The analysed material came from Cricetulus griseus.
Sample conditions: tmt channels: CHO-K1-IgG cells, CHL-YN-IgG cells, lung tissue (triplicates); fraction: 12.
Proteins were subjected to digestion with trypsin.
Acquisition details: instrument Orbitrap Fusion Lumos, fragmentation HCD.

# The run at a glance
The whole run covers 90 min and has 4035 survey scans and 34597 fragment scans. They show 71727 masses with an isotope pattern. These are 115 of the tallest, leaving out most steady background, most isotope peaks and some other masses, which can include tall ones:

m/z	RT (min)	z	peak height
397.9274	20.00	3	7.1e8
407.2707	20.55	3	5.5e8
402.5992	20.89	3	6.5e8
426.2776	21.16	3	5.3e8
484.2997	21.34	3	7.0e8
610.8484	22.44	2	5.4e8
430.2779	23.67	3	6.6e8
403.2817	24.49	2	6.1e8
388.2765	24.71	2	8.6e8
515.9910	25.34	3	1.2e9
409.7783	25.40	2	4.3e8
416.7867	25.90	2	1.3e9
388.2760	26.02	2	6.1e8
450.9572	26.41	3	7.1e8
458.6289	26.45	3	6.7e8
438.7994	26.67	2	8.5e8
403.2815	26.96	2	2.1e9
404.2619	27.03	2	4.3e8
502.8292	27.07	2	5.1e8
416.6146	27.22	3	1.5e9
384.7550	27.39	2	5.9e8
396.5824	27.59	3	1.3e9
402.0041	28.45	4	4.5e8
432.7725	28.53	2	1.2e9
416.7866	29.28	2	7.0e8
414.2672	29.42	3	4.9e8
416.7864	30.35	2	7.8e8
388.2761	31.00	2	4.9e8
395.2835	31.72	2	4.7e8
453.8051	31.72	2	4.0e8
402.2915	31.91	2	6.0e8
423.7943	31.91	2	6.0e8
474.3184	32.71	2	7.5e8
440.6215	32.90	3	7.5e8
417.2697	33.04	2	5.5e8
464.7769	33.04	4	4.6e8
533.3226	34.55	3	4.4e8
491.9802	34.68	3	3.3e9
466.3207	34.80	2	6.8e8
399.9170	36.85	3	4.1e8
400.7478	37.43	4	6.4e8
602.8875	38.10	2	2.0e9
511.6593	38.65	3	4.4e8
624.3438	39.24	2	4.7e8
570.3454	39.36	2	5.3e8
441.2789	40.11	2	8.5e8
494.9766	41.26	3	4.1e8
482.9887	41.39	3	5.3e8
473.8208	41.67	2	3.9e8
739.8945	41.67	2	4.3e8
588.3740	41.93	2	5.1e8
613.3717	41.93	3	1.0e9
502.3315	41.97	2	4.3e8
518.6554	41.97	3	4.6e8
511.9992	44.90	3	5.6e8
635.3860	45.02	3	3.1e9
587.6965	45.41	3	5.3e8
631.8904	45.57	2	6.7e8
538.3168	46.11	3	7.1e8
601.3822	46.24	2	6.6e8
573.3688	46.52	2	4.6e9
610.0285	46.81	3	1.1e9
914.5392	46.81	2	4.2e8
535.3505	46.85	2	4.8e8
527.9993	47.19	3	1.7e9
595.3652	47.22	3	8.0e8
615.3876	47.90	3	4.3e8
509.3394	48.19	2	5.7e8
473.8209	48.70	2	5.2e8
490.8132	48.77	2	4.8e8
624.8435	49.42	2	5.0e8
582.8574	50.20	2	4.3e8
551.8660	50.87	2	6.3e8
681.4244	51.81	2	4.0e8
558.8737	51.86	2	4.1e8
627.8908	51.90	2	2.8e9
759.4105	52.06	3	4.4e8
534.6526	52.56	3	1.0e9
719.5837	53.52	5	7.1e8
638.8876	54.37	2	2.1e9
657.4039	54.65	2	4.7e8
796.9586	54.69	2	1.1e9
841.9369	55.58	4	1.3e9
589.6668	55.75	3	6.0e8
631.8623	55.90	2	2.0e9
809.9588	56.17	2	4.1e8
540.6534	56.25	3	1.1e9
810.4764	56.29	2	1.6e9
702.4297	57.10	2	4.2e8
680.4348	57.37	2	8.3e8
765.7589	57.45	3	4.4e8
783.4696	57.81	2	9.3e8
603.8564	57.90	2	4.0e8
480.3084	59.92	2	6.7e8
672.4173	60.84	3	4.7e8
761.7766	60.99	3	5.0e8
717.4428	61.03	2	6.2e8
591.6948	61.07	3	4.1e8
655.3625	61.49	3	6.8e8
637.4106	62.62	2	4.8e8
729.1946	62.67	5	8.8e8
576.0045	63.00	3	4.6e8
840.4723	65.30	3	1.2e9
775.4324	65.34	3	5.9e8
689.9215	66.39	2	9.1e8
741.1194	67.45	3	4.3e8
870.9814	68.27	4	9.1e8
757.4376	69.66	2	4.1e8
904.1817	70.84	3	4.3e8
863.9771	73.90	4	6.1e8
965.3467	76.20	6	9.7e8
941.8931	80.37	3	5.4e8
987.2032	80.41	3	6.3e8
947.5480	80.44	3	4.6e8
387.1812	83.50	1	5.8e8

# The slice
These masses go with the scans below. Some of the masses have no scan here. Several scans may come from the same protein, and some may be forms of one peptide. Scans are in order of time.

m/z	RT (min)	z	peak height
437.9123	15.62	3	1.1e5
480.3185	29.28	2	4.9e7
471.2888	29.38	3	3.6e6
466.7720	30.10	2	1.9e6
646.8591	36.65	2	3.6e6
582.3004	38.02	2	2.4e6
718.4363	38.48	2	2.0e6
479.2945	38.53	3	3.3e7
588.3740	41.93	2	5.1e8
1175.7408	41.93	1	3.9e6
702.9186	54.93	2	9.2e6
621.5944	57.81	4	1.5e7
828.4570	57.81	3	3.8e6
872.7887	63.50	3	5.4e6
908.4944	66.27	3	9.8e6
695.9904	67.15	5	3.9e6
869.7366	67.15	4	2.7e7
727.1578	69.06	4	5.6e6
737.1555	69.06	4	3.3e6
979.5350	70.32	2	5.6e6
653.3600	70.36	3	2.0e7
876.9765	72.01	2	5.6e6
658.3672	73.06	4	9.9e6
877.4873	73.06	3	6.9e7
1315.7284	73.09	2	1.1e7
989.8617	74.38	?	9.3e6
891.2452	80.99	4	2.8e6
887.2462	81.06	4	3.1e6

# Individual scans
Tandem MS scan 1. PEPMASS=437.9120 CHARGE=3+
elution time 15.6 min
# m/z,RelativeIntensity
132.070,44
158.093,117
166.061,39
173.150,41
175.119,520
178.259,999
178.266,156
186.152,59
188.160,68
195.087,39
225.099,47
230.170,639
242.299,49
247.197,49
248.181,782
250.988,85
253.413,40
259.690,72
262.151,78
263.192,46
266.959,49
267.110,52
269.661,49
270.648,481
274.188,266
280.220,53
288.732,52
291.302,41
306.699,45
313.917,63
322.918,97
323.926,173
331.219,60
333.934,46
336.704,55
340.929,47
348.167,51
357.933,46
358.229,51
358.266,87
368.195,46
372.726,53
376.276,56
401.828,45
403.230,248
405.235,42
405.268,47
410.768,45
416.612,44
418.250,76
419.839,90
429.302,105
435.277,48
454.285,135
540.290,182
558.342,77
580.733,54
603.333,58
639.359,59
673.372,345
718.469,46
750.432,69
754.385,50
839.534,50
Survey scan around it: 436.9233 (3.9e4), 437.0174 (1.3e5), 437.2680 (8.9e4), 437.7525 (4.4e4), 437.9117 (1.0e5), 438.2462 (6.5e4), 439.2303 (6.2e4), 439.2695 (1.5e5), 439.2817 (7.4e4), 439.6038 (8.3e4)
Matched peaks: y1 = 175.12, y2 = 274.19, y3 = 403.23, y4 = 540.29, y4^2 = 270.65, y5 = 639.36, y6 = 754.39, b2 = 429.30, b3 = 558.34, b4 = 673.37, y1-17 = 158.09, intact tag = 230.17
Rank 1: K(+229.16)AEDVHEVR
Est. probability: 0.90
From: Pyruvate kinase (Pkm, A0A9J7K853)

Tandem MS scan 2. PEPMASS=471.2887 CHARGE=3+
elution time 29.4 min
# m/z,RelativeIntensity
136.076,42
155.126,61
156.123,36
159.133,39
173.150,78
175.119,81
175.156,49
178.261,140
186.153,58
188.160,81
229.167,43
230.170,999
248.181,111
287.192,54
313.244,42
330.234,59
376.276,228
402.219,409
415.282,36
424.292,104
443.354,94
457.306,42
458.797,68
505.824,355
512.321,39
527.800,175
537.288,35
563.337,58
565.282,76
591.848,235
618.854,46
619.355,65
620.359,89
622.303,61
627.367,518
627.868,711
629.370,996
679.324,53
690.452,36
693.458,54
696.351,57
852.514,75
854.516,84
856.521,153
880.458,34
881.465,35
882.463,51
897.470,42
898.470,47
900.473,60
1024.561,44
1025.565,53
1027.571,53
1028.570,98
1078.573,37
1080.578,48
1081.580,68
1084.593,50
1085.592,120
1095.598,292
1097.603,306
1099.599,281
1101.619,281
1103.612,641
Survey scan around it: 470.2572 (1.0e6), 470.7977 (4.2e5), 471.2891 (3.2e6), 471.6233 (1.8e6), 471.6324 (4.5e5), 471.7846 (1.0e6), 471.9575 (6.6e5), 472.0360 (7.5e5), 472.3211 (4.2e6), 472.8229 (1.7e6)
Matched peaks: y1 = 376.28, y4^2 = 424.29, y5^2 = 505.82, y6^2 = 563.34, b1 = 287.19, b2 = 402.22, b3 = 565.28, b4 = 622.30, b5 = 679.32, a3 = 537.29, immonium Y = 136.08, intact tag = 230.17
Rank 1: (+229.16)-GDYGGK(+229.16)K(+229.16)
Est. probability: 0.99
From: 1-phosphatidylinositol 4,5-bisphosphate phosphodiesterase gamma (Plcg1, A0A9J7K9A8)

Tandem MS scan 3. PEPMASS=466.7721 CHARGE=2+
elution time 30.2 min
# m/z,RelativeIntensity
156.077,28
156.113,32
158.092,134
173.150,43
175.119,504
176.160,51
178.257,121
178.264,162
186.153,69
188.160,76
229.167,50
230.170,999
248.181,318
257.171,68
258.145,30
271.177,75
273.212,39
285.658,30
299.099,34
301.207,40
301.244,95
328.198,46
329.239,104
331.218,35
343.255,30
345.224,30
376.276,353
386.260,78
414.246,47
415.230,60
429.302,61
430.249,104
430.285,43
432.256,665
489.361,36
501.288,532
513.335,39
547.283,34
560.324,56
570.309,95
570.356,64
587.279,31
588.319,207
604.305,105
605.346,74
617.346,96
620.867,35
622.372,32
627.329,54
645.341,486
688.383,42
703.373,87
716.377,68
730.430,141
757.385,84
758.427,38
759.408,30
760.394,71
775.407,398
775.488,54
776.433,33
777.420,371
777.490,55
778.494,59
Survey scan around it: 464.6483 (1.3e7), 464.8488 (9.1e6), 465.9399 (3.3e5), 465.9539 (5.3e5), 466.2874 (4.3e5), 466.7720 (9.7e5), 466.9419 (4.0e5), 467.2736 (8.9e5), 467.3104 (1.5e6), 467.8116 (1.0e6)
Matched peaks: y1 = 175.12, y3 = 345.22, y4 = 432.26, y5 = 547.28, y6 = 604.31, b1 = 329.24, b2 = 386.26, b3 = 501.29, b4 = 588.32, b5 = 645.34, b6 = 758.43, y1-17 = 158.09, y2-17 = 271.18, y3-17 = 328.20, y4-18 = 414.25, y4-17 = 415.23, y6-17 = 587.28, b4-18 = 570.31, b5-18 = 627.33, a1 = 301.24, a4 = 560.32, a5 = 617.35, a6 = 730.43, SGL internal = 258.15, intact tag = 230.17
Rank 1: (+229.16)-VGDSGLR
Est. probability: 0.99
From: C-type lectin domain family 14 member A (Clec14a, A0A9J7JU07)

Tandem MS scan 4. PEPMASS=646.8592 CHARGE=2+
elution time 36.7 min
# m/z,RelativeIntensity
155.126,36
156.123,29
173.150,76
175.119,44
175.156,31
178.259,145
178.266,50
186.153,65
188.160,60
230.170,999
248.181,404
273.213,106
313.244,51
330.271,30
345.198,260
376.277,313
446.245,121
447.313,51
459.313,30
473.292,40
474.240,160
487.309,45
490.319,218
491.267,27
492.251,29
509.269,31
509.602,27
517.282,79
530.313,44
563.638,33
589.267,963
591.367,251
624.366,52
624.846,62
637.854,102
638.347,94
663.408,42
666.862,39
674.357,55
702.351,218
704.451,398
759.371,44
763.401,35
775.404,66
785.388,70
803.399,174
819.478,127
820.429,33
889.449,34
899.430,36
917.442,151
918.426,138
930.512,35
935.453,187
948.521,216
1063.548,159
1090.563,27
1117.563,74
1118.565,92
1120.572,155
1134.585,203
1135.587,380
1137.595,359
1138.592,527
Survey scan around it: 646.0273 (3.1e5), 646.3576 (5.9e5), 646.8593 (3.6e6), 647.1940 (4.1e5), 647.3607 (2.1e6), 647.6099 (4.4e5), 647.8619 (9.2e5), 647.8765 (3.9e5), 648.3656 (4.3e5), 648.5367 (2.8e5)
Matched peaks: y1 = 376.28, y2 = 490.32, y3 = 591.37, y4 = 704.45, y5 = 819.48, y6 = 948.52, b1 = 345.20, b2 = 474.24, b3 = 589.27, b4 = 702.35, b5 = 803.40, b6 = 917.44, y2-17 = 473.29, y6-18 = 930.51, b5-18 = 785.39, b6-18 = 899.43, a2 = 446.25, a4 = 674.36, a5 = 775.40, a6 = 889.45, prec-18^2 = 637.85, prec-17^2 = 638.35, intact tag = 230.17
Rank 1: (+229.16)-DEDLTNK(+229.16)
Est. probability: 0.99
From: IKBKB interacting protein (Ikbip, G3I2N0)

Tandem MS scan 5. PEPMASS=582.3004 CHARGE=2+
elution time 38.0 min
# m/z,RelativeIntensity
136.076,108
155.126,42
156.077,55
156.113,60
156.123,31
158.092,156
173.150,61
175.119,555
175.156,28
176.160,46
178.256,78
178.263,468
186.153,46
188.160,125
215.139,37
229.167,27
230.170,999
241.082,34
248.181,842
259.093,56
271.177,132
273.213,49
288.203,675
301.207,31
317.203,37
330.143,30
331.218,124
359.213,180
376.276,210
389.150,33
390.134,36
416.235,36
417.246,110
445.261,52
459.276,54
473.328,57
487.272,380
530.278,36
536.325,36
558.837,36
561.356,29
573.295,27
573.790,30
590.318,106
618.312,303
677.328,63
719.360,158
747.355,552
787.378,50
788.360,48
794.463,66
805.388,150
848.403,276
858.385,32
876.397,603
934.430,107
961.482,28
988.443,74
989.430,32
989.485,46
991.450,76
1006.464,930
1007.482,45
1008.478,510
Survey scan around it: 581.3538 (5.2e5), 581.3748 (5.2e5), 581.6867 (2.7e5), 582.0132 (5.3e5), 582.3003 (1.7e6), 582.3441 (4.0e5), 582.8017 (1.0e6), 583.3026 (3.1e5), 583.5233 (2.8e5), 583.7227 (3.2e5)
Matched peaks: y1 = 175.12, y2 = 288.20, y3 = 417.25, y5 = 677.33, y6 = 805.39, b1 = 359.21, b2 = 487.27, b3 = 618.31, b4 = 747.36, b5 = 876.40, b6 = 989.49, y1-17 = 158.09, y2-17 = 271.18, y6-18 = 787.38, y6-17 = 788.36, b5-18 = 858.39, a1 = 331.22, a2 = 459.28, a3 = 590.32, a4 = 719.36, a5 = 848.40, a6 = 961.48, prec-18^2 = 573.30, prec-17^2 = 573.79, EE-18 internal = 241.08, EE internal = 259.09, QME internal = 389.15, MEE internal = 390.13, intact tag = 230.17
Rank 1: (+229.16)-EQMEELR
Est. probability: 0.99
From: Apolipoprotein E (LOC113837959, A0A061HVZ9)

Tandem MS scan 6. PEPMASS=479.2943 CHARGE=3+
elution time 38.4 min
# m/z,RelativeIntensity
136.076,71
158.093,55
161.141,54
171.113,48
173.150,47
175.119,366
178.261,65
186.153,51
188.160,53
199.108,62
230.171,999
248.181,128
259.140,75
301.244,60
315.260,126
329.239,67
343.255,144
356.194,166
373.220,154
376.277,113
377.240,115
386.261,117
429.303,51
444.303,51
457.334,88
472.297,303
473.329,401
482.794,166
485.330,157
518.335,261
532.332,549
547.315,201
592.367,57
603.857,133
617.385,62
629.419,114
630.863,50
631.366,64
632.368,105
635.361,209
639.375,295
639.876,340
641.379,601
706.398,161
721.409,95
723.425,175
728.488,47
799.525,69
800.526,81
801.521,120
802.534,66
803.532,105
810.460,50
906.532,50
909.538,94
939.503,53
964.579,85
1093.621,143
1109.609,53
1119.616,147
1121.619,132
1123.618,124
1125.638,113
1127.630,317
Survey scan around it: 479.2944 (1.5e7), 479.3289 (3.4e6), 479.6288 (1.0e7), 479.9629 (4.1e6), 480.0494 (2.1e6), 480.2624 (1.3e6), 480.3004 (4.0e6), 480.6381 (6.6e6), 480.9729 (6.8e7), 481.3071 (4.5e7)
Matched peaks: y1 = 175.12, y3 = 373.22, y5 = 801.52, y6 = 964.58, y6^2 = 482.79, y7 = 1093.62, y7^2 = 547.32, b1 = 343.26, b2 = 472.30, b3 = 635.36, b4 = 706.40, b5^2 = 532.33, y1-17 = 158.09, y2-17 = 259.14, y3-17 = 356.19, a1 = 315.26, a2 = 444.30, YAK(+229.16) internal = 592.37, EYAK(+229.16) internal = 721.41, immonium Y = 136.08, intact tag = 230.17
Rank 1: (+229.16)-IEYAK(+229.16)PTR
Est. probability: 0.99
From: Heterogeneous nuclear ribonucleoprotein L (Hnrnpl, A0A8C2L885)

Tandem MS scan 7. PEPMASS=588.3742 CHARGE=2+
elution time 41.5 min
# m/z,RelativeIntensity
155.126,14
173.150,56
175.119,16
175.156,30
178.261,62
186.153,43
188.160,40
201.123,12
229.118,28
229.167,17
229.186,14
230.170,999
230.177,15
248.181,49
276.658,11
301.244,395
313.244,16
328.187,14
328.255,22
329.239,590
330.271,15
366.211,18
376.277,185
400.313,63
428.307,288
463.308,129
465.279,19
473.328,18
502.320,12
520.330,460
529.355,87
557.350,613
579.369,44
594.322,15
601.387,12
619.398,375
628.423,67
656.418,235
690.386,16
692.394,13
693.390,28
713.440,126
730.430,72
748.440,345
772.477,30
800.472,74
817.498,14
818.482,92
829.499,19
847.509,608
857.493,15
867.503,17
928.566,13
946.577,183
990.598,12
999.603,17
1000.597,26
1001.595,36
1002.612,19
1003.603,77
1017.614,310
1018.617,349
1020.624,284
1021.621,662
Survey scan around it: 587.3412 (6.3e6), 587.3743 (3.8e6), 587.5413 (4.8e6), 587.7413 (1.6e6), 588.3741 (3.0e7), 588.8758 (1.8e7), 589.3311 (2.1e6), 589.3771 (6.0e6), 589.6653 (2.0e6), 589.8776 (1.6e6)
Matched peaks: y1 = 376.28, y2 = 463.31, y3 = 520.33, y4 = 619.40, y5 = 748.44, y6 = 847.51, b1 = 329.24, b2 = 428.31, b3 = 557.35, b4 = 656.42, b5 = 713.44, b6 = 800.47, y3-18 = 502.32, y4-18 = 601.39, y5-18 = 730.43, y5-17^2 = 366.21, y6-18 = 829.50, a1 = 301.24, a2 = 400.31, a3 = 529.36, a4 = 628.42, a6 = 772.48, prec-18^2 = 579.37, VE-28 internal = 201.12, VE internal = 229.12, VEV internal = 328.19, intact tag = 230.17
Rank 1: (+229.16)-VVEVGSK(+229.16)
Est. probability: 0.99
From: Pyruvate kinase (Pkm, A0A9J7K853)

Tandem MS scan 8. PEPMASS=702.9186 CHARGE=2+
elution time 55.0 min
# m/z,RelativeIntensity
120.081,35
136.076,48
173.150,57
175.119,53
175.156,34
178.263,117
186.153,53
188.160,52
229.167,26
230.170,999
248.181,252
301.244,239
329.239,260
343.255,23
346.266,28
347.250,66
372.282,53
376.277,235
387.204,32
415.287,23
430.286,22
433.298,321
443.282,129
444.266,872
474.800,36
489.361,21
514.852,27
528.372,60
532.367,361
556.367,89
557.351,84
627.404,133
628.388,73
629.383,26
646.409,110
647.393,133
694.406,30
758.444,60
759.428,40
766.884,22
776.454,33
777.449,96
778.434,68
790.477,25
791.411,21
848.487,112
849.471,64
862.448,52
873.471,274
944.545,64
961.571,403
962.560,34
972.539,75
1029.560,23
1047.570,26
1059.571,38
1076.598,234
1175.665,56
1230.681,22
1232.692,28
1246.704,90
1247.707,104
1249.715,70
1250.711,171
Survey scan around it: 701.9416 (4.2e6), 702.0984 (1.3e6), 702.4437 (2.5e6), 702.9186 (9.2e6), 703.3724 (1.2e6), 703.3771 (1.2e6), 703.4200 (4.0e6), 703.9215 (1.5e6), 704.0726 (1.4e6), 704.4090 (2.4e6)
Matched peaks: y1 = 376.28, y2 = 433.30, y3 = 532.37, y4 = 647.39, y5 = 778.43, y6 = 849.47, y7 = 962.56, y8 = 1076.60, b1 = 329.24, b2 = 443.28, b3 = 556.37, b4 = 627.40, b5 = 758.44, b6 = 873.47, b7 = 972.54, b8 = 1029.56, y4-18 = 629.38, y8-17 = 1059.57, a1 = 301.24, a2 = 415.29, a3 = 528.37, a7 = 944.55, prec-17^2 = 694.41, intact tag = 230.17
Rank 1: (+229.16)-VNLAMN(+0.98)VGK(+229.16)
Est. probability: 0.95
From: Pyruvate kinase (Pkm, A0A9J7K853)

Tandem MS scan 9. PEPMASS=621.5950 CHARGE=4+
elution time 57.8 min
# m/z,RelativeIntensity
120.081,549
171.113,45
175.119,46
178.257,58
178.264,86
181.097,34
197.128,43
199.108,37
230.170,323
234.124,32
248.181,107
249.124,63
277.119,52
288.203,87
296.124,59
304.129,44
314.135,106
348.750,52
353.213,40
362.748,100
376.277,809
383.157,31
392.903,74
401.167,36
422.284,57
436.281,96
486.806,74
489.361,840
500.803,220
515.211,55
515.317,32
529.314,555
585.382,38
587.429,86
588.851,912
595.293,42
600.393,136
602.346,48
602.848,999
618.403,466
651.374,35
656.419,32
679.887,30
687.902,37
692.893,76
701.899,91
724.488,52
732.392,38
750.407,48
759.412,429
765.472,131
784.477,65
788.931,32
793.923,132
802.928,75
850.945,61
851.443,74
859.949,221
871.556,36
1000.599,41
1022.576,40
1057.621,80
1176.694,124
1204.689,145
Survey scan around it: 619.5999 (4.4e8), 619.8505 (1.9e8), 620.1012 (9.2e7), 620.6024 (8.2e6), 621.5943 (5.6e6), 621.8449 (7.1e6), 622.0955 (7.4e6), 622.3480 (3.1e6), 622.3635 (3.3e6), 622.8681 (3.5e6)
Matched peaks: y1 = 376.28, y2 = 489.36, y3 = 618.40, y4 = 765.47, b1 = 587.43, b2 = 724.49, b2^2 = 362.75, b3 = 871.56, b3^2 = 436.28, b4 = 1000.60, b4^2 = 500.80, b5 = 1057.62, b5^2 = 529.31, b5^3 = 353.21, b6 = 1204.69, b6^2 = 602.85, b7^2 = 651.37, b8^2 = 701.90, b9^2 = 759.41, b10^2 = 802.93, b11^2 = 859.95, y3-18 = 600.39, b8-18^2 = 692.89, b9-18^2 = 750.41, b10-18^2 = 793.92, b11-18^2 = 850.95, b11-17^2 = 851.44, a6 = 1176.69, PT-28 internal = 171.11, PT-18 internal = 181.10, PT internal = 199.11, FE-28 internal = 249.12, FE internal = 277.12, PTD-18 internal = 296.12, PTD internal = 314.14, PTDS internal = 401.17, PTDSN internal = 515.21, immonium F = 120.08, intact tag = 230.17
Rank 1: (+229.16)-K(+229.16)HFEGFPTDSNFELK(+229.16)
Est. probability: 0.99
From: Prostaglandin reductase 1 (H671_2g5770, A0A061ILI0)

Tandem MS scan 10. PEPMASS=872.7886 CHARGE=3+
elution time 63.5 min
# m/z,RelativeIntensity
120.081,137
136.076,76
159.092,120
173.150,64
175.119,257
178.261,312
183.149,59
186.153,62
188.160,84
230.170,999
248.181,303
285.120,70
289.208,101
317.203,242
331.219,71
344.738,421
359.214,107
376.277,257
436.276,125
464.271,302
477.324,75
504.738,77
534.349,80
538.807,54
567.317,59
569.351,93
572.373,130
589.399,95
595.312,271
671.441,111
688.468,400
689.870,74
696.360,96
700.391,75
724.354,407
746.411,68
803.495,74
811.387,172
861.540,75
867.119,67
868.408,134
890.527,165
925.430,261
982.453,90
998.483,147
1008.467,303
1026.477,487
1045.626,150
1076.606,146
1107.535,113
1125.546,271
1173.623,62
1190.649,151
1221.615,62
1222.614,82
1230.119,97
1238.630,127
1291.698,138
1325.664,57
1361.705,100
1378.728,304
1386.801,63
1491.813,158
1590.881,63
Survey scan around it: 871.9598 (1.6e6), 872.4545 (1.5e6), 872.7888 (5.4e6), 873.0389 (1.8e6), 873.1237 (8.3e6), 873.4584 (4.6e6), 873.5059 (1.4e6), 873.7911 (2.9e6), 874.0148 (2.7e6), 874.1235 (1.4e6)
Matched peaks: y1 = 175.12, y3 = 589.40, y4 = 688.47, y4^2 = 344.74, y5 = 803.50, y6 = 890.53, y7 = 1076.61, y7^2 = 538.81, y8 = 1190.65, y9 = 1291.70, y10 = 1378.73, y10^2 = 689.87, y11 = 1491.81, y11^2 = 746.41, y12 = 1590.88, b1 = 317.20, b2 = 464.27, b3 = 595.31, b4 = 724.35, b5 = 811.39, b6 = 868.41, b7 = 925.43, b8 = 1026.48, b9 = 1125.55, b10 = 1238.63, b11 = 1325.66, b19^2 = 1221.62, y3-17 = 572.37, y4-17 = 671.44, y8-17 = 1173.62, y10-17 = 1361.71, b8-18 = 1008.47, b9-18 = 1107.54, a1 = 289.21, a2 = 436.28, a3 = 567.32, a4 = 696.36, a8 = 998.48, prec-17^3 = 867.12, immonium F = 120.08, immonium W = 159.09, intact tag = 230.17
Rank 1: (+229.16)-SFMESGGTVLSTNWSDVGK(+229.16)R
Est. probability: 0.99
From: Protein SGT1 homolog (Sugt1, A0A8C2MWC2)

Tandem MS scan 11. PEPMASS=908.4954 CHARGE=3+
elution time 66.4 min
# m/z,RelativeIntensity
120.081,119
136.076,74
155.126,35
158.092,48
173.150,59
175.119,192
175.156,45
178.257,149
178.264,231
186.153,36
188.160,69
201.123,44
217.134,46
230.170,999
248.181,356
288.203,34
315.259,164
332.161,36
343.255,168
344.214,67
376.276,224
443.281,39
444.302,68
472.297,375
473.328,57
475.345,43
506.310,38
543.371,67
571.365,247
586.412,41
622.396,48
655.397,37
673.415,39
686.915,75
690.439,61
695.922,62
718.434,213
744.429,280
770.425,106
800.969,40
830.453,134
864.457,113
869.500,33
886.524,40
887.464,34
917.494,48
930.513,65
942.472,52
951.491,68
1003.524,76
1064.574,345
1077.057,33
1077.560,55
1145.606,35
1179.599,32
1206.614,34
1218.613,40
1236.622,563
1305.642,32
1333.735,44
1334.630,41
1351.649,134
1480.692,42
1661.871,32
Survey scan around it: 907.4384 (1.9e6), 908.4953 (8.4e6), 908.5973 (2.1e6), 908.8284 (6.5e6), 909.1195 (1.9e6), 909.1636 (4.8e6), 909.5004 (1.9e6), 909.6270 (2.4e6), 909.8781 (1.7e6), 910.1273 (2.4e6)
Matched peaks: y1 = 175.12, y2 = 288.20, y8 = 864.46, y9 = 951.49, y10 = 1064.57, y11 = 1179.60, y12 = 1236.62, y13 = 1351.65, y14 = 1480.69, y17^2 = 1003.52, y18^2 = 1077.06, b1 = 343.26, b2 = 472.30, b3 = 571.37, b4 = 718.43, b6 = 886.52, b7^2 = 622.40, b8^2 = 686.92, b9^2 = 744.43, b11^2 = 830.45, b13^2 = 930.51, y1-17 = 158.09, y12-18 = 1218.61, y13-17 = 1334.63, a1 = 315.26, a2 = 444.30, a3 = 543.37, a4 = 690.44, LS internal = 201.12, SPF internal = 332.16, PAK(+229.16)E internal = 655.40, PAK(+229.16)EN(+0.98) internal = 770.43, immonium F = 120.08, intact tag = 230.17, y18^2 13C = 1077.56
Rank 1: (+229.16)-IEVFPAK(+229.16)EN(+0.98)GDLSPFSGTSLR
Est. probability: 0.99
From: 1-phosphatidylinositol 4,5-bisphosphate phosphodiesterase gamma (Plcg1, A0A9J7K9A8)

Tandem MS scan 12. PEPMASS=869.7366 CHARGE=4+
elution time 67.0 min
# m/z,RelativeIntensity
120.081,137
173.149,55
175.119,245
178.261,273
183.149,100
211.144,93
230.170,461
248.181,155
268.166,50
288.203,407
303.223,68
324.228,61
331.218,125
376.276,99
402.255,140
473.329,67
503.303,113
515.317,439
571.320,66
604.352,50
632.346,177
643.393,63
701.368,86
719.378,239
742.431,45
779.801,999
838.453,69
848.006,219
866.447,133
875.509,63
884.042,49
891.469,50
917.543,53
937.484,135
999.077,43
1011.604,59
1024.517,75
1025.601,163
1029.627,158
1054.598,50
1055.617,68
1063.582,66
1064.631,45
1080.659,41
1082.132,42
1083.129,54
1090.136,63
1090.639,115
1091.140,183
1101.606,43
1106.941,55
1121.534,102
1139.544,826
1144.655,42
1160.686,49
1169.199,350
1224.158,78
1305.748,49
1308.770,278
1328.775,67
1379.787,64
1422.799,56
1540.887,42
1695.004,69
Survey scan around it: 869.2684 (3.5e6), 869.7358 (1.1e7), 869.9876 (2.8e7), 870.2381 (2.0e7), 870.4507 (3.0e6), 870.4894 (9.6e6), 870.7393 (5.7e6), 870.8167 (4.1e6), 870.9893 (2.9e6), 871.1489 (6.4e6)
Matched peaks: y1 = 175.12, y2 = 288.20, y5 = 571.32, y7 = 1029.63, y7^2 = 515.32, y8 = 1144.66, y10 = 1328.78, y14 = 1695.00, y14^2 = 848.01, y19^2 = 1169.20, y19^3 = 779.80, y22^2 = 1305.75, y24^2 = 1422.80, b1 = 331.22, b2 = 402.26, b3 = 503.30, b4 = 632.35, b5 = 719.38, b6 = 866.45, b7 = 937.48, b8 = 1024.52, b9 = 1139.54, b14^2 = 891.47, b21^2 = 1224.16, b26^3 = 1063.58, y15-17^2 = 917.54, y16-17^2 = 999.08, y17-17^2 = 1055.62, y19-17^2 = 1160.69, b5-18 = 701.37, b9-18 = 1121.53, a1 = 303.22, a4 = 604.35, a6 = 838.45, PI-28 internal = 183.15, PI internal = 211.14, PVA internal = 268.17, PIL internal = 324.23, PILYR internal = 643.39, immonium F = 120.08, intact tag = 230.17
Rank 1: (+229.16)-TATESFASDPILYRPVAVALDTK(+229.16)GPEIR
Est. probability: 0.99
From: Pyruvate kinase (Pkm, A0A9J7K853)

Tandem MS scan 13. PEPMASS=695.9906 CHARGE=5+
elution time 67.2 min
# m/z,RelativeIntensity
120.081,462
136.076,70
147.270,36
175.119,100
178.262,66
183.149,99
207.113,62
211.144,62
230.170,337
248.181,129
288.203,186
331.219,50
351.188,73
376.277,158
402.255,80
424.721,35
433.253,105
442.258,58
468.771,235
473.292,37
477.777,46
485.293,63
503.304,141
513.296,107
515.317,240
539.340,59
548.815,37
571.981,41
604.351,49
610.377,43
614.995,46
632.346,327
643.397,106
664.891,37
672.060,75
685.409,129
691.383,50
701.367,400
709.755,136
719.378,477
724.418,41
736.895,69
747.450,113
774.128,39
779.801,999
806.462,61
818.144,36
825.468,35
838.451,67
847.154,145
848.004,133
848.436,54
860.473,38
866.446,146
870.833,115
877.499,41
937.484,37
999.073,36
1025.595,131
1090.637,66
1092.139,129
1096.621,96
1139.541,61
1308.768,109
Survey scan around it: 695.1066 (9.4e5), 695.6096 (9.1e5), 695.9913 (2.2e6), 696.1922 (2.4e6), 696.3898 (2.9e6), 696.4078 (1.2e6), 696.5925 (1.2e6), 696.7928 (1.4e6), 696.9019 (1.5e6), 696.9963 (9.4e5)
The same neutral mass as scan 12, at another charge and at about the same time. Recurring here: that scan's b6, b7, b9, y1, y2, y7^2, y14^2 and y19^3.
Matched peaks: y1 = 175.12, y2 = 288.20, y7^2 = 515.32, y10^2 = 664.89, y14^2 = 848.00, y16^3 = 672.06, y17^3 = 709.76, y18^3 = 747.45, y19^3 = 779.80, y20^3 = 818.14, y21^3 = 847.15, y22^3 = 870.83, b1 = 331.22, b2 = 402.26, b3 = 503.30, b4 = 632.35, b5 = 719.38, b6 = 866.45, b7 = 937.48, b9 = 1139.54, y16-17^2 = 999.07, b3-18 = 485.29, b5-18 = 701.37, b6-18 = 848.44, a4 = 604.35, a5 = 691.38, a6 = 838.45, PI-28 internal = 183.15, PI internal = 211.14, LYR internal = 433.25, PILYR internal = 643.40, immonium F = 120.08, immonium Y = 136.08, intact tag = 230.17
Rank 1: (+229.16)-TATESFASDPILYRPVAVALDTK(+229.16)GPEIR
Est. probability: 0.99
From: Pyruvate kinase (Pkm, A0A9J7K853)

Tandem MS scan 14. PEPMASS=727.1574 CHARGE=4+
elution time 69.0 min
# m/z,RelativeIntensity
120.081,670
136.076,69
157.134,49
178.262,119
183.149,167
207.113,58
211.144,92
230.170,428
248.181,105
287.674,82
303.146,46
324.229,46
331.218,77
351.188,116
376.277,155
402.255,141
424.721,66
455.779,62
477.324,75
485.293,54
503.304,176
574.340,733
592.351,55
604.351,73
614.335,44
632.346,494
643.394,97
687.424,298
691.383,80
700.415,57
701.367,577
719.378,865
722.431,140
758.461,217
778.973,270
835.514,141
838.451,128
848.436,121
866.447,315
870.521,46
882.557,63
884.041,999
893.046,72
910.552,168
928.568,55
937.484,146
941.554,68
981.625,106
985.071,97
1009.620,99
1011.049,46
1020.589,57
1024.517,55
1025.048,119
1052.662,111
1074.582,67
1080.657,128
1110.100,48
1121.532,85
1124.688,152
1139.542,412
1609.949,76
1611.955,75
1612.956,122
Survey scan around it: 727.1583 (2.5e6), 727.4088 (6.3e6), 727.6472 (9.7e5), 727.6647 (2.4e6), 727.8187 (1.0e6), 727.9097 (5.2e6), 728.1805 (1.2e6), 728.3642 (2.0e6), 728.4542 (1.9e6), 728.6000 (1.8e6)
Relative to scan 13, this peptide measures about 570.32 Da lighter. The peaks in common include that scan's b1, b2, b3, b4, b5, b6, b7 and b9.
Matched peaks: y1 = 376.28, y2 = 477.32, y3 = 574.34, y3^2 = 287.67, y4 = 687.42, y5 = 758.46, y7 = 928.57, y9 = 1124.69, y11^2 = 722.43, y12^2 = 778.97, y13^2 = 835.51, y14^2 = 884.04, y15^2 = 941.55, y16^2 = 985.07, y17^2 = 1020.59, b1 = 331.22, b2 = 402.26, b3 = 503.30, b4 = 632.35, b5 = 719.38, b6 = 866.45, b7 = 937.48, b8 = 1024.52, b9 = 1139.54, b17^2 = 1025.05, b18^2 = 1074.58, b19^2 = 1110.10, y7-18 = 910.55, y7-18^2 = 455.78, y8-18 = 1009.62, b3-18 = 485.29, b4-18 = 614.34, b5-18 = 701.37, b6-18 = 848.44, b9-18 = 1121.53, a4 = 604.35, a5 = 691.38, a6 = 838.45, PI-28 internal = 183.15, PI internal = 211.14, PIL internal = 324.23, PILYR internal = 643.39, immonium F = 120.08, immonium Y = 136.08, intact tag = 230.17
Rank 1: (+229.16)-TATESFASDPILYRPVAVALD(-18.01)TK(+229.16)
Est. probability: 0.85
From: Pyruvate kinase (Pkm, A0A9J7K853)

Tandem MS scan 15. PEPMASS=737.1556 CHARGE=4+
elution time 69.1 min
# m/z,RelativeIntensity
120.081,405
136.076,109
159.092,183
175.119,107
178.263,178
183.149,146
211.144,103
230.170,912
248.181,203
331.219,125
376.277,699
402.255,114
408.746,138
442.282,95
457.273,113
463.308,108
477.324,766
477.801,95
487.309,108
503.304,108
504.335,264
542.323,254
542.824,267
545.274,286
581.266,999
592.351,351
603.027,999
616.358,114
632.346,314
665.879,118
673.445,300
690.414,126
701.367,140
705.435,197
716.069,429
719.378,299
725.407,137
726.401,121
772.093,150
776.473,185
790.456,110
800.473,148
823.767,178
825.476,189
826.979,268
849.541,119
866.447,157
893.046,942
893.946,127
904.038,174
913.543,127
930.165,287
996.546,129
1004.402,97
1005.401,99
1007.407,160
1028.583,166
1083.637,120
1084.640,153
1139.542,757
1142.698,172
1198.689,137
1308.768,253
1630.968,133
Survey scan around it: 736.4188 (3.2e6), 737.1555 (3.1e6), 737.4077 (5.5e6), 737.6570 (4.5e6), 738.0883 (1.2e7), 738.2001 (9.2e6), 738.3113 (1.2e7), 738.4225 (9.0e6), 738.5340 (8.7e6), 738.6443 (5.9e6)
Matched peaks: no assignments
Rank 1: none found

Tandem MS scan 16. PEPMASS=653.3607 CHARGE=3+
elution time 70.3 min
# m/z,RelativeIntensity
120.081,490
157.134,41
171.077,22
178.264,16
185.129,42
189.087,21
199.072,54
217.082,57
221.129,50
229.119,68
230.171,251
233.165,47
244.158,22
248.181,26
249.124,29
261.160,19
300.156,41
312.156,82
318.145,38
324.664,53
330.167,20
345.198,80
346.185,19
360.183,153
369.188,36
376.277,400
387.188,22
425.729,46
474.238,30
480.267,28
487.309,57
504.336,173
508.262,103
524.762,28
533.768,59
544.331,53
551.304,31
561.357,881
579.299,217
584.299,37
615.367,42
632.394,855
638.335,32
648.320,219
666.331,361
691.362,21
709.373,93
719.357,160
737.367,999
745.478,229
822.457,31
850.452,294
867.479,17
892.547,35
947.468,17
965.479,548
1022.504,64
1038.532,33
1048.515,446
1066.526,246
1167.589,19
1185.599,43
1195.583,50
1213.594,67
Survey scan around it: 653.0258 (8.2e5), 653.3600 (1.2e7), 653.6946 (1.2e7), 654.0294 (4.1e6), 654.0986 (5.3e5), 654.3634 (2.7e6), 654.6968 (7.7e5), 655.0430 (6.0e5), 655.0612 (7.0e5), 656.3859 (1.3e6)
Matched peaks: y1 = 376.28, y2 = 504.34, y3 = 561.36, y4 = 632.39, y5 = 745.48, y6 = 892.55, b1 = 345.20, b2 = 508.26, b3 = 579.30, b4 = 666.33, b5 = 737.37, b6 = 850.45, b7 = 965.48, b8 = 1066.53, b9 = 1213.59, y2-17 = 487.31, y2-17^2 = 244.16, y3-17 = 544.33, y4-17 = 615.37, b4-18 = 648.32, b5-18 = 719.36, b7-18 = 947.47, b8-18 = 1048.52, b9-18 = 1195.58, a2 = 480.27, a3 = 551.30, a4 = 638.34, a5 = 709.37, a6 = 822.46, a8 = 1038.53, a9 = 1185.60, AL-28 internal = 157.13, AL internal = 185.13, DT-28 internal = 189.09, DT-18 internal = 199.07, DT internal = 217.08, TF-28 internal = 221.13, LD internal = 229.12, FI-28 internal = 233.17, TF internal = 249.12, FI internal = 261.16, ALD internal = 300.16, LDT-18 internal = 312.16, LDT internal = 330.17, SALD internal = 387.19, immonium F = 120.08, intact tag = 230.17
Rank 1: (+229.16)-DYASALDTFIAGQK(+229.16)
Est. probability: 0.99
From: Protein SGT1 homolog (Sugt1, A0A8C2MWC2)

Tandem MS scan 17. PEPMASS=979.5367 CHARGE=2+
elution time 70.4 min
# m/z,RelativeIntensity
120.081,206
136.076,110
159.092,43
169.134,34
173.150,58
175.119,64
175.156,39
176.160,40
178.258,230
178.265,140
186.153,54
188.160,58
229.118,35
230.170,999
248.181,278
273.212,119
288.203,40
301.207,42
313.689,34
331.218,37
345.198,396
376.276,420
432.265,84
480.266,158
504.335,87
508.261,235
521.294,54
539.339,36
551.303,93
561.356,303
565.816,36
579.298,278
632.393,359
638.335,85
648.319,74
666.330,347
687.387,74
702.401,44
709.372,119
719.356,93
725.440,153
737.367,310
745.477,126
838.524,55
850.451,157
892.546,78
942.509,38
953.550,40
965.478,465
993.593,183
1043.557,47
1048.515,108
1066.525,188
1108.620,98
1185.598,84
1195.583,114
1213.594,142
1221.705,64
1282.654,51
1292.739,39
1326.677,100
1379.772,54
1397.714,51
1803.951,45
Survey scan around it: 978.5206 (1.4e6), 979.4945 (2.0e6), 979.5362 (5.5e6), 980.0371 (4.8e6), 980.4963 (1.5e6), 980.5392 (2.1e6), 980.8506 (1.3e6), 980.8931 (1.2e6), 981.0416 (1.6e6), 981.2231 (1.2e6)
Same neutral mass as scan 16, at another charge and at about the same time. Shared peaks include scan 16's b8, b9, y1, y2, y3, y4, y5 and y6.
Matched peaks: y1 = 376.28, y2 = 504.34, y3 = 561.36, y4 = 632.39, y5 = 745.48, y6 = 892.55, y7 = 993.59, y8 = 1108.62, y9 = 1221.71, y10 = 1292.74, y11 = 1379.77, b1 = 345.20, b2 = 508.26, b3 = 579.30, b4 = 666.33, b5 = 737.37, b6 = 850.45, b7 = 965.48, b8 = 1066.53, b9 = 1213.59, b10 = 1326.68, b11 = 1397.71, b4-18 = 648.32, b5-18 = 719.36, b8-18 = 1048.52, b9-18 = 1195.58, a2 = 480.27, a3 = 551.30, a4 = 638.34, a5 = 709.37, a9 = 1185.60, LD internal = 229.12, immonium F = 120.08, immonium Y = 136.08, intact tag = 230.17
Rank 1: (+229.16)-DYASALDTFIAGQK(+229.16)
Est. probability: 0.99
From: Protein SGT1 homolog (Sugt1, A0A8C2MWC2)

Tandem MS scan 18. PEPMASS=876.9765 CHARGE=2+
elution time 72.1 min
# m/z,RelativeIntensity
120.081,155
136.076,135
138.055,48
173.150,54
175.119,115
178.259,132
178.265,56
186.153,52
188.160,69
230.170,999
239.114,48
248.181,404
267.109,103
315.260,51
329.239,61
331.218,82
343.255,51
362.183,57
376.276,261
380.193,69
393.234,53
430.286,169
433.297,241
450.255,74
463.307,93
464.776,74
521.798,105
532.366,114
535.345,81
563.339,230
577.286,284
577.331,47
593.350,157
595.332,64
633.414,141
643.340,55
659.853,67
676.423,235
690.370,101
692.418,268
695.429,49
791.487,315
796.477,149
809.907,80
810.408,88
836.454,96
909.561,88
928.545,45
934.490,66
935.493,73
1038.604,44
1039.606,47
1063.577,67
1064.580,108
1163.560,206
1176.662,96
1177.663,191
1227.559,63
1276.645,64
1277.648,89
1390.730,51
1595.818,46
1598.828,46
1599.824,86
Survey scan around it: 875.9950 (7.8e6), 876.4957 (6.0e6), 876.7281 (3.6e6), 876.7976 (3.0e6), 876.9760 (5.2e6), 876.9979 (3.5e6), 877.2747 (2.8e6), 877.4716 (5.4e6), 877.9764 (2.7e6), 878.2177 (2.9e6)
Matched peaks: y1 = 175.12, y5 = 577.33, y9 = 1063.58, y10 = 1176.66, b1 = 331.22, b3 = 577.29, b4 = 690.37, b6 = 934.49, immonium F = 120.08, intact tag = 230.17, b6 13C = 935.49
Rank 1: (+229.16)-TMDLPFLETSTLR
Est. probability: 0.90
From: 1-phosphatidylinositol 4,5-bisphosphate phosphodiesterase gamma (Plcg1, A0A9J7K9A8)
Probably co-isolated: (+229.16)-YGIIC(+57.02)M(+15.99)EDLIHEIYTVGK(+229.16), 3+, precursor 876.80. Ions: y1 = 376.28, y2 = 433.30, b2 = 450.26, y3 = 532.37, b3 = 563.34, y4 = 633.41, b4 = 676.42, y5 = 796.48, b5 = 836.45, y6 = 909.56, y7 = 1038.60, b8 = 1227.56

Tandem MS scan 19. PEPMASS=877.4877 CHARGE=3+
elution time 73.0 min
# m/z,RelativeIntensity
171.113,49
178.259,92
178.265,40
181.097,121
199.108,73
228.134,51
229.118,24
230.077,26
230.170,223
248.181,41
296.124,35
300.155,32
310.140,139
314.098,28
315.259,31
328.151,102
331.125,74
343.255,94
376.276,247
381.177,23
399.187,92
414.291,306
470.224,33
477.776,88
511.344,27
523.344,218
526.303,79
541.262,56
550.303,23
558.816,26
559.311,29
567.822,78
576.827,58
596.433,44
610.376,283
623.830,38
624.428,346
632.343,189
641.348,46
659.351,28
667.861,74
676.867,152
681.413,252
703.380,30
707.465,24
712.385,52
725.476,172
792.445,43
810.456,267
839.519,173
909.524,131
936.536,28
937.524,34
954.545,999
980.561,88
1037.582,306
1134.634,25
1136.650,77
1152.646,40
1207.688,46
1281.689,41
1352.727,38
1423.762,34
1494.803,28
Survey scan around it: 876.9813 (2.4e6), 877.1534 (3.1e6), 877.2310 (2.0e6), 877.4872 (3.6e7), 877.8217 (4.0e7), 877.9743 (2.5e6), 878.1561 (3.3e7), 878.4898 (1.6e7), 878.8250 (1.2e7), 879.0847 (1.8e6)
Matched peaks: y1 = 376.28, y2 = 523.34, y3 = 610.38, y4 = 681.41, y5 = 810.46, y6 = 909.52, y7 = 980.56, y8 = 1037.58, y9 = 1136.65, y10 = 1207.69, b1 = 343.26, b2 = 414.29, b3 = 511.34, b4 = 624.43, b5 = 725.48, b6 = 839.52, b7 = 954.55, b9 = 1152.65, b10 = 1281.69, b11 = 1352.73, b12 = 1423.76, b13 = 1494.80, y5-18 = 792.45, b5-18 = 707.47, b7-18 = 936.54, b7-17 = 937.52, b9-18 = 1134.63, a1 = 315.26, a4 = 596.43, AV internal = 171.11, PT-18 internal = 181.10, PT internal = 199.11, AVG internal = 228.13, VE internal = 229.12, ND internal = 230.08, AVE internal = 300.16, PTE-18 internal = 310.14, PTE internal = 328.15, TND internal = 331.13, PTEA internal = 399.19, PTEAA internal = 470.22, PITND internal = 541.26, intact tag = 230.17
Rank 1: (+229.16)-LAPITNDPTEAAAVGAVEASFK(+229.16)
Est. probability: 0.99
From: Pyruvate kinase (Pkm, A0A9J7K853)

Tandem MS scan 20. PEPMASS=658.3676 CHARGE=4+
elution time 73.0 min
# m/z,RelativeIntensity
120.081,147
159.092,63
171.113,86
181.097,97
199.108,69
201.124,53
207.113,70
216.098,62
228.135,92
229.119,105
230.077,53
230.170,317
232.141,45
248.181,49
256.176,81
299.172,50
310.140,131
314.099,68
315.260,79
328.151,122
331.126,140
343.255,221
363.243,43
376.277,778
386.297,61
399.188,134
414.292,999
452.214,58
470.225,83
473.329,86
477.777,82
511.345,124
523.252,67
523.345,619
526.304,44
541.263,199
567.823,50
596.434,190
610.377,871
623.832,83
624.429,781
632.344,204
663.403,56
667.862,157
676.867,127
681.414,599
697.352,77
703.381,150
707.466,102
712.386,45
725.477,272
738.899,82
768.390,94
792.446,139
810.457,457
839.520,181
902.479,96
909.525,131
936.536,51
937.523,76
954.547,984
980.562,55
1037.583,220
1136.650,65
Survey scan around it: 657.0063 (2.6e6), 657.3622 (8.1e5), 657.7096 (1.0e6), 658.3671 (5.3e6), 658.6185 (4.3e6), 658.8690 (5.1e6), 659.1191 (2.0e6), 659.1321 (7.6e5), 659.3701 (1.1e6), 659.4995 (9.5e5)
The same neutral mass as scan 19, at another charge and at about the same time. Shared peaks include scan 19's y2, y3, y4, y5, y6, y7, y8 and y9.
Matched peaks: y1 = 376.28, y2 = 523.35, y3 = 610.38, y4 = 681.41, y5 = 810.46, y6 = 909.53, y7 = 980.56, y8 = 1037.58, y9 = 1136.65, b1 = 343.26, b2 = 414.29, b3 = 511.35, b4 = 624.43, b5 = 725.48, b6 = 839.52, b7 = 954.55, y4-18 = 663.40, y5-18 = 792.45, b5-18 = 707.47, b7-18 = 936.54, b7-17 = 937.52, a1 = 315.26, a2 = 386.30, a4 = 596.43, AV internal = 171.11, PT-18 internal = 181.10, PT internal = 199.11, VE-28 internal = 201.12, TN internal = 216.10, AVG internal = 228.14, VE internal = 229.12, ND internal = 230.08, AAVG internal = 299.17, PTE-18 internal = 310.14, PTE internal = 328.15, TND internal = 331.13, PTEA internal = 399.19, PTEAA internal = 470.23, PITND internal = 541.26, immonium F = 120.08, intact tag = 230.17
Rank 1: (+229.16)-LAPITNDPTEAAAVGAVEASFK(+229.16)
Est. probability: 0.99
From: Pyruvate kinase (Pkm, A0A9J7K853)

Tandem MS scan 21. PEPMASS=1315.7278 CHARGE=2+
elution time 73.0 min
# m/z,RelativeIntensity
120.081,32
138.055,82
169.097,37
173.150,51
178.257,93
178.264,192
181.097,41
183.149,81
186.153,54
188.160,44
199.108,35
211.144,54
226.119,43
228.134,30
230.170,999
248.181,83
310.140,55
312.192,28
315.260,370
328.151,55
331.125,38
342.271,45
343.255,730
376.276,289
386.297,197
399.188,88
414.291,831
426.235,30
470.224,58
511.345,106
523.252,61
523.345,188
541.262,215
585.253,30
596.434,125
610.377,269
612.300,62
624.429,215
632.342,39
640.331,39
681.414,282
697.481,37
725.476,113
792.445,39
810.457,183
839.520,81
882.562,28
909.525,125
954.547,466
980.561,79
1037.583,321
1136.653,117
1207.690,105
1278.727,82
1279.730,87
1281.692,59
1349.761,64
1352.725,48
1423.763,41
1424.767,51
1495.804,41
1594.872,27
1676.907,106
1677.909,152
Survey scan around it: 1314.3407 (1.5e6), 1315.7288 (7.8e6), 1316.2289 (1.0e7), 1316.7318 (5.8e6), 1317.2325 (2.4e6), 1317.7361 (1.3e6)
Same neutral mass as scan 19, at another charge and at about the same time. Recurring here: that scan's y3, y4, y5, y6, y7, y8, y9 and y10.
Matched peaks: y1 = 376.28, y2 = 523.35, y3 = 610.38, y4 = 681.41, y5 = 810.46, y6 = 909.53, y7 = 980.56, y8 = 1037.58, y9 = 1136.65, y10 = 1207.69, y11 = 1278.73, y12 = 1349.76, y15 = 1676.91, b1 = 343.26, b2 = 414.29, b3 = 511.35, b4 = 624.43, b5 = 725.48, b6 = 839.52, b7 = 954.55, b10 = 1281.69, b11 = 1352.73, b12 = 1423.76, y5-18 = 792.45, a1 = 315.26, a2 = 386.30, a4 = 596.43, a5 = 697.48, AP internal = 169.10, PT-18 internal = 181.10, PI-28 internal = 183.15, PT internal = 199.11, PI internal = 211.14, AVG internal = 228.13, PTE-18 internal = 310.14, PIT internal = 312.19, PTE internal = 328.15, TND internal = 331.13, PTEA internal = 399.19, PITN internal = 426.24, PTEAA internal = 470.22, PITND internal = 541.26, immonium F = 120.08, intact tag = 230.17, y11 13C = 1279.73, b12 13C = 1424.77, y15 13C = 1677.91
Rank 1: (+229.16)-LAPITNDPTEAAAVGAVEASFK(+229.16)
Est. probability: 0.99
From: Pyruvate kinase (Pkm, A0A9J7K853)

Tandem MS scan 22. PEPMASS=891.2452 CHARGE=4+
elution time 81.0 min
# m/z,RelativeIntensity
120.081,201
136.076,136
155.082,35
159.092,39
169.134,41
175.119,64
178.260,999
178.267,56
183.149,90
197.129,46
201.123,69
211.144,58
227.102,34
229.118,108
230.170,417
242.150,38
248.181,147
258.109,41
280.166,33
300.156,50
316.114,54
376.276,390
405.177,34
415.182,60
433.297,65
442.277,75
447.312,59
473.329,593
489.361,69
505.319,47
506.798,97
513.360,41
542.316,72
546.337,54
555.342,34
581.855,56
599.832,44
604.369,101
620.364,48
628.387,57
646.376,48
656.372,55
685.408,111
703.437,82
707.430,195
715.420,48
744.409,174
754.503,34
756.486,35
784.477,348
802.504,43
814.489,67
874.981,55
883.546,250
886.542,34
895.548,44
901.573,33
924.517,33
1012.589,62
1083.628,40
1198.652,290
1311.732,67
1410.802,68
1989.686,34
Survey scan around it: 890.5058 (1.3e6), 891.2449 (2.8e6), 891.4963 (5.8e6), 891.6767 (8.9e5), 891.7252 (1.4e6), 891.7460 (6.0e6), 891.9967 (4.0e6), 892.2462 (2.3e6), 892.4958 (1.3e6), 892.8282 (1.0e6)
Matched peaks: y1 = 376.28, y2 = 473.33, y3 = 604.37, y4 = 703.44, y5 = 802.50, y6 = 901.57, b3 = 513.36, b4 = 628.39, b5 = 685.41, b6 = 784.48, b7 = 883.55, b8 = 1012.59, b9 = 1083.63, b10 = 1198.65, b11 = 1311.73, b12 = 1410.80, a6 = 756.49, IS internal = 201.12, ID internal = 229.12, LQ internal = 242.15, QE internal = 258.11, VEA internal = 300.16, EAD internal = 316.11, QEF internal = 405.18, VEAD internal = 415.18, immonium F = 120.08, immonium Y = 136.08, intact tag = 230.17
Rank 1: (+229.16)-GLIDGVVEADLVEALQEFGP(+15.99)ISYVVVMPK(+229.16)
Est. probability: 0.90
Competing matches: (+229.16)-GLIDGVVEADLVEALQEFGPISYVVVM(+15.99)PK(+229.16) (prob. 0.10)
The site of the modification is ambiguous.
From: Heterogeneous nuclear ribonucleoprotein L (Hnrnpl, A0A8C2L885)

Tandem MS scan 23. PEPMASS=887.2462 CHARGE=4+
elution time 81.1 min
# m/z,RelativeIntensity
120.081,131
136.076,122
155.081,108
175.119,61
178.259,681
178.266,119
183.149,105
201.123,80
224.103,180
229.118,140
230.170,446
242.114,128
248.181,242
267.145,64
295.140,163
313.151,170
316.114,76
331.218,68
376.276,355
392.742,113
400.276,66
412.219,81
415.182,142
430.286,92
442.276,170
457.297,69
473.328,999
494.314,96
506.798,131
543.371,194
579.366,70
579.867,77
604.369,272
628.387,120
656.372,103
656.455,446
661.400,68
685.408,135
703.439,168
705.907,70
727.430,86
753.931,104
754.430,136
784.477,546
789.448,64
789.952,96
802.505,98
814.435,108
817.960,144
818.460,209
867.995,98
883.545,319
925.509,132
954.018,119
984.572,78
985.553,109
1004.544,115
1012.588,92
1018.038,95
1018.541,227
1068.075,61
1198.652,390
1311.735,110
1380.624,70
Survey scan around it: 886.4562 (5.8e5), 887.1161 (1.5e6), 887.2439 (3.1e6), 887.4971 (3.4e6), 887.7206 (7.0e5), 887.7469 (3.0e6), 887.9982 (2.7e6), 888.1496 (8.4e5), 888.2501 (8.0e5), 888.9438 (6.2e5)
Against scan 22, this peptide measures about 16.00 Da lighter. The peaks in common include that scan's b8, b10, b11, y1, y2, y3, y4 and y5.
Matched peaks: y1 = 376.28, y2 = 473.33, y3 = 604.37, y4 = 703.44, y5 = 802.51, b2 = 400.28, b4 = 628.39, b5 = 685.41, b6 = 784.48, b7 = 883.55, b8 = 1012.59, b10 = 1198.65, b11 = 1311.74, EAD internal = 316.11, VEAD internal = 415.18, immonium F = 120.08, immonium Y = 136.08, intact tag = 230.17
Rank 1: (+229.16)-GLIDGVVEADLVEALQEFGPISYVVVMPK(+229.16)
Est. probability: 0.90
From: Heterogeneous nuclear ribonucleoprotein L (Hnrnpl, A0A8C2L885)

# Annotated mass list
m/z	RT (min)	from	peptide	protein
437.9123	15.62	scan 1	K(+229.16)AEDVHEVR	Pkm
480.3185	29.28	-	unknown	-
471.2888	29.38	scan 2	(+229.16)-GDYGGK(+229.16)K(+229.16)	Plcg1
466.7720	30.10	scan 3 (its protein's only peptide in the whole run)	(+229.16)-VGDSGLR	Clec14a (rests on one peptide)
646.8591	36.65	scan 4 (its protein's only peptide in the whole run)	(+229.16)-DEDLTNK(+229.16)	Ikbip (rests on one peptide)
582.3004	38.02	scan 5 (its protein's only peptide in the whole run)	(+229.16)-EQMEELR	Apolipoprotein E (A0A061HVZ9) (rests on one peptide)
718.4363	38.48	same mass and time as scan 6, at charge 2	(+229.16)-IEYAK(+229.16)PTR	Hnrnpl
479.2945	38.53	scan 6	(+229.16)-IEYAK(+229.16)PTR	Hnrnpl
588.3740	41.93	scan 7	(+229.16)-VVEVGSK(+229.16)	Pkm
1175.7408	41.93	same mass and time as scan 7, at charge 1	(+229.16)-VVEVGSK(+229.16)	Pkm
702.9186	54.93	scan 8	(+229.16)-VNLAMN(+0.98)VGK(+229.16)	Pkm
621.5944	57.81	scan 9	(+229.16)-K(+229.16)HFEGFPTDSNFELK(+229.16)	Prostaglandin reductase 1 (A0A061ILI0)
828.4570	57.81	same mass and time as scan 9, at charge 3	(+229.16)-K(+229.16)HFEGFPTDSNFELK(+229.16)	Prostaglandin reductase 1 (A0A061ILI0)
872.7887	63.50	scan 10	(+229.16)-SFMESGGTVLSTNWSDVGK(+229.16)R	Sugt1
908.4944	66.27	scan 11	(+229.16)-IEVFPAK(+229.16)EN(+0.98)GDLSPFSGTSLR	Plcg1
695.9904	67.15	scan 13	(+229.16)-TATESFASDPILYRPVAVALDTK(+229.16)GPEIR	Pkm
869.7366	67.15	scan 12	(+229.16)-TATESFASDPILYRPVAVALDTK(+229.16)GPEIR	Pkm
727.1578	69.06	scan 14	(+229.16)-TATESFASDPILYRPVAVALD(-18.01)TK(+229.16)	Pkm
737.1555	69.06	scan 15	unknown	-
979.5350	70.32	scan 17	(+229.16)-DYASALDTFIAGQK(+229.16)	Sugt1
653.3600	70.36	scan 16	(+229.16)-DYASALDTFIAGQK(+229.16)	Sugt1
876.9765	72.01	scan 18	(+229.16)-TMDLPFLETSTLR	Plcg1
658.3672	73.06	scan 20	(+229.16)-LAPITNDPTEAAAVGAVEASFK(+229.16)	Pkm
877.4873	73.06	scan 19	(+229.16)-LAPITNDPTEAAAVGAVEASFK(+229.16)	Pkm
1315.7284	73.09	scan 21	(+229.16)-LAPITNDPTEAAAVGAVEASFK(+229.16)	Pkm
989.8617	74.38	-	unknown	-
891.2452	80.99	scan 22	(+229.16)-GLIDGVVEADLVEALQEFGP(+15.99)ISYVVVMPK(+229.16) (site uncertain)	Hnrnpl
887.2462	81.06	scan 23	(+229.16)-GLIDGVVEADLVEALQEFGPISYVVVMPK(+229.16)	Hnrnpl

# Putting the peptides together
- Scans 1, 7, 8, 12, 13, 14, 19, 20 and 21: 6 peptides of Pyruvate kinase (Pkm, A0A9J7K853). These scans cover residues 153-180, 227-233, 307-315, 461-482 and 550-558 of its 591 residues.
- Scans 2, 11 and 18: 3 peptides of 1-phosphatidylinositol 4,5-bisphosphate phosphodiesterase gamma (Plcg1, A0A9J7K9A8). These scans cover residues 227-239, 832-838 and 1210-1230 of its 1320 residues.
- Scans 6, 22 and 23: 2 peptides of Heterogeneous nuclear ribonucleoprotein L (Hnrnpl, A0A8C2L885). These scans cover residues 106-134 and 264-271 of its 625 residues.
- Scans 10, 16 and 17: 2 peptides of Protein SGT1 homolog (Sugt1, A0A8C2MWC2). These scans cover residues 94-107 and 302-321 of its 336 residues.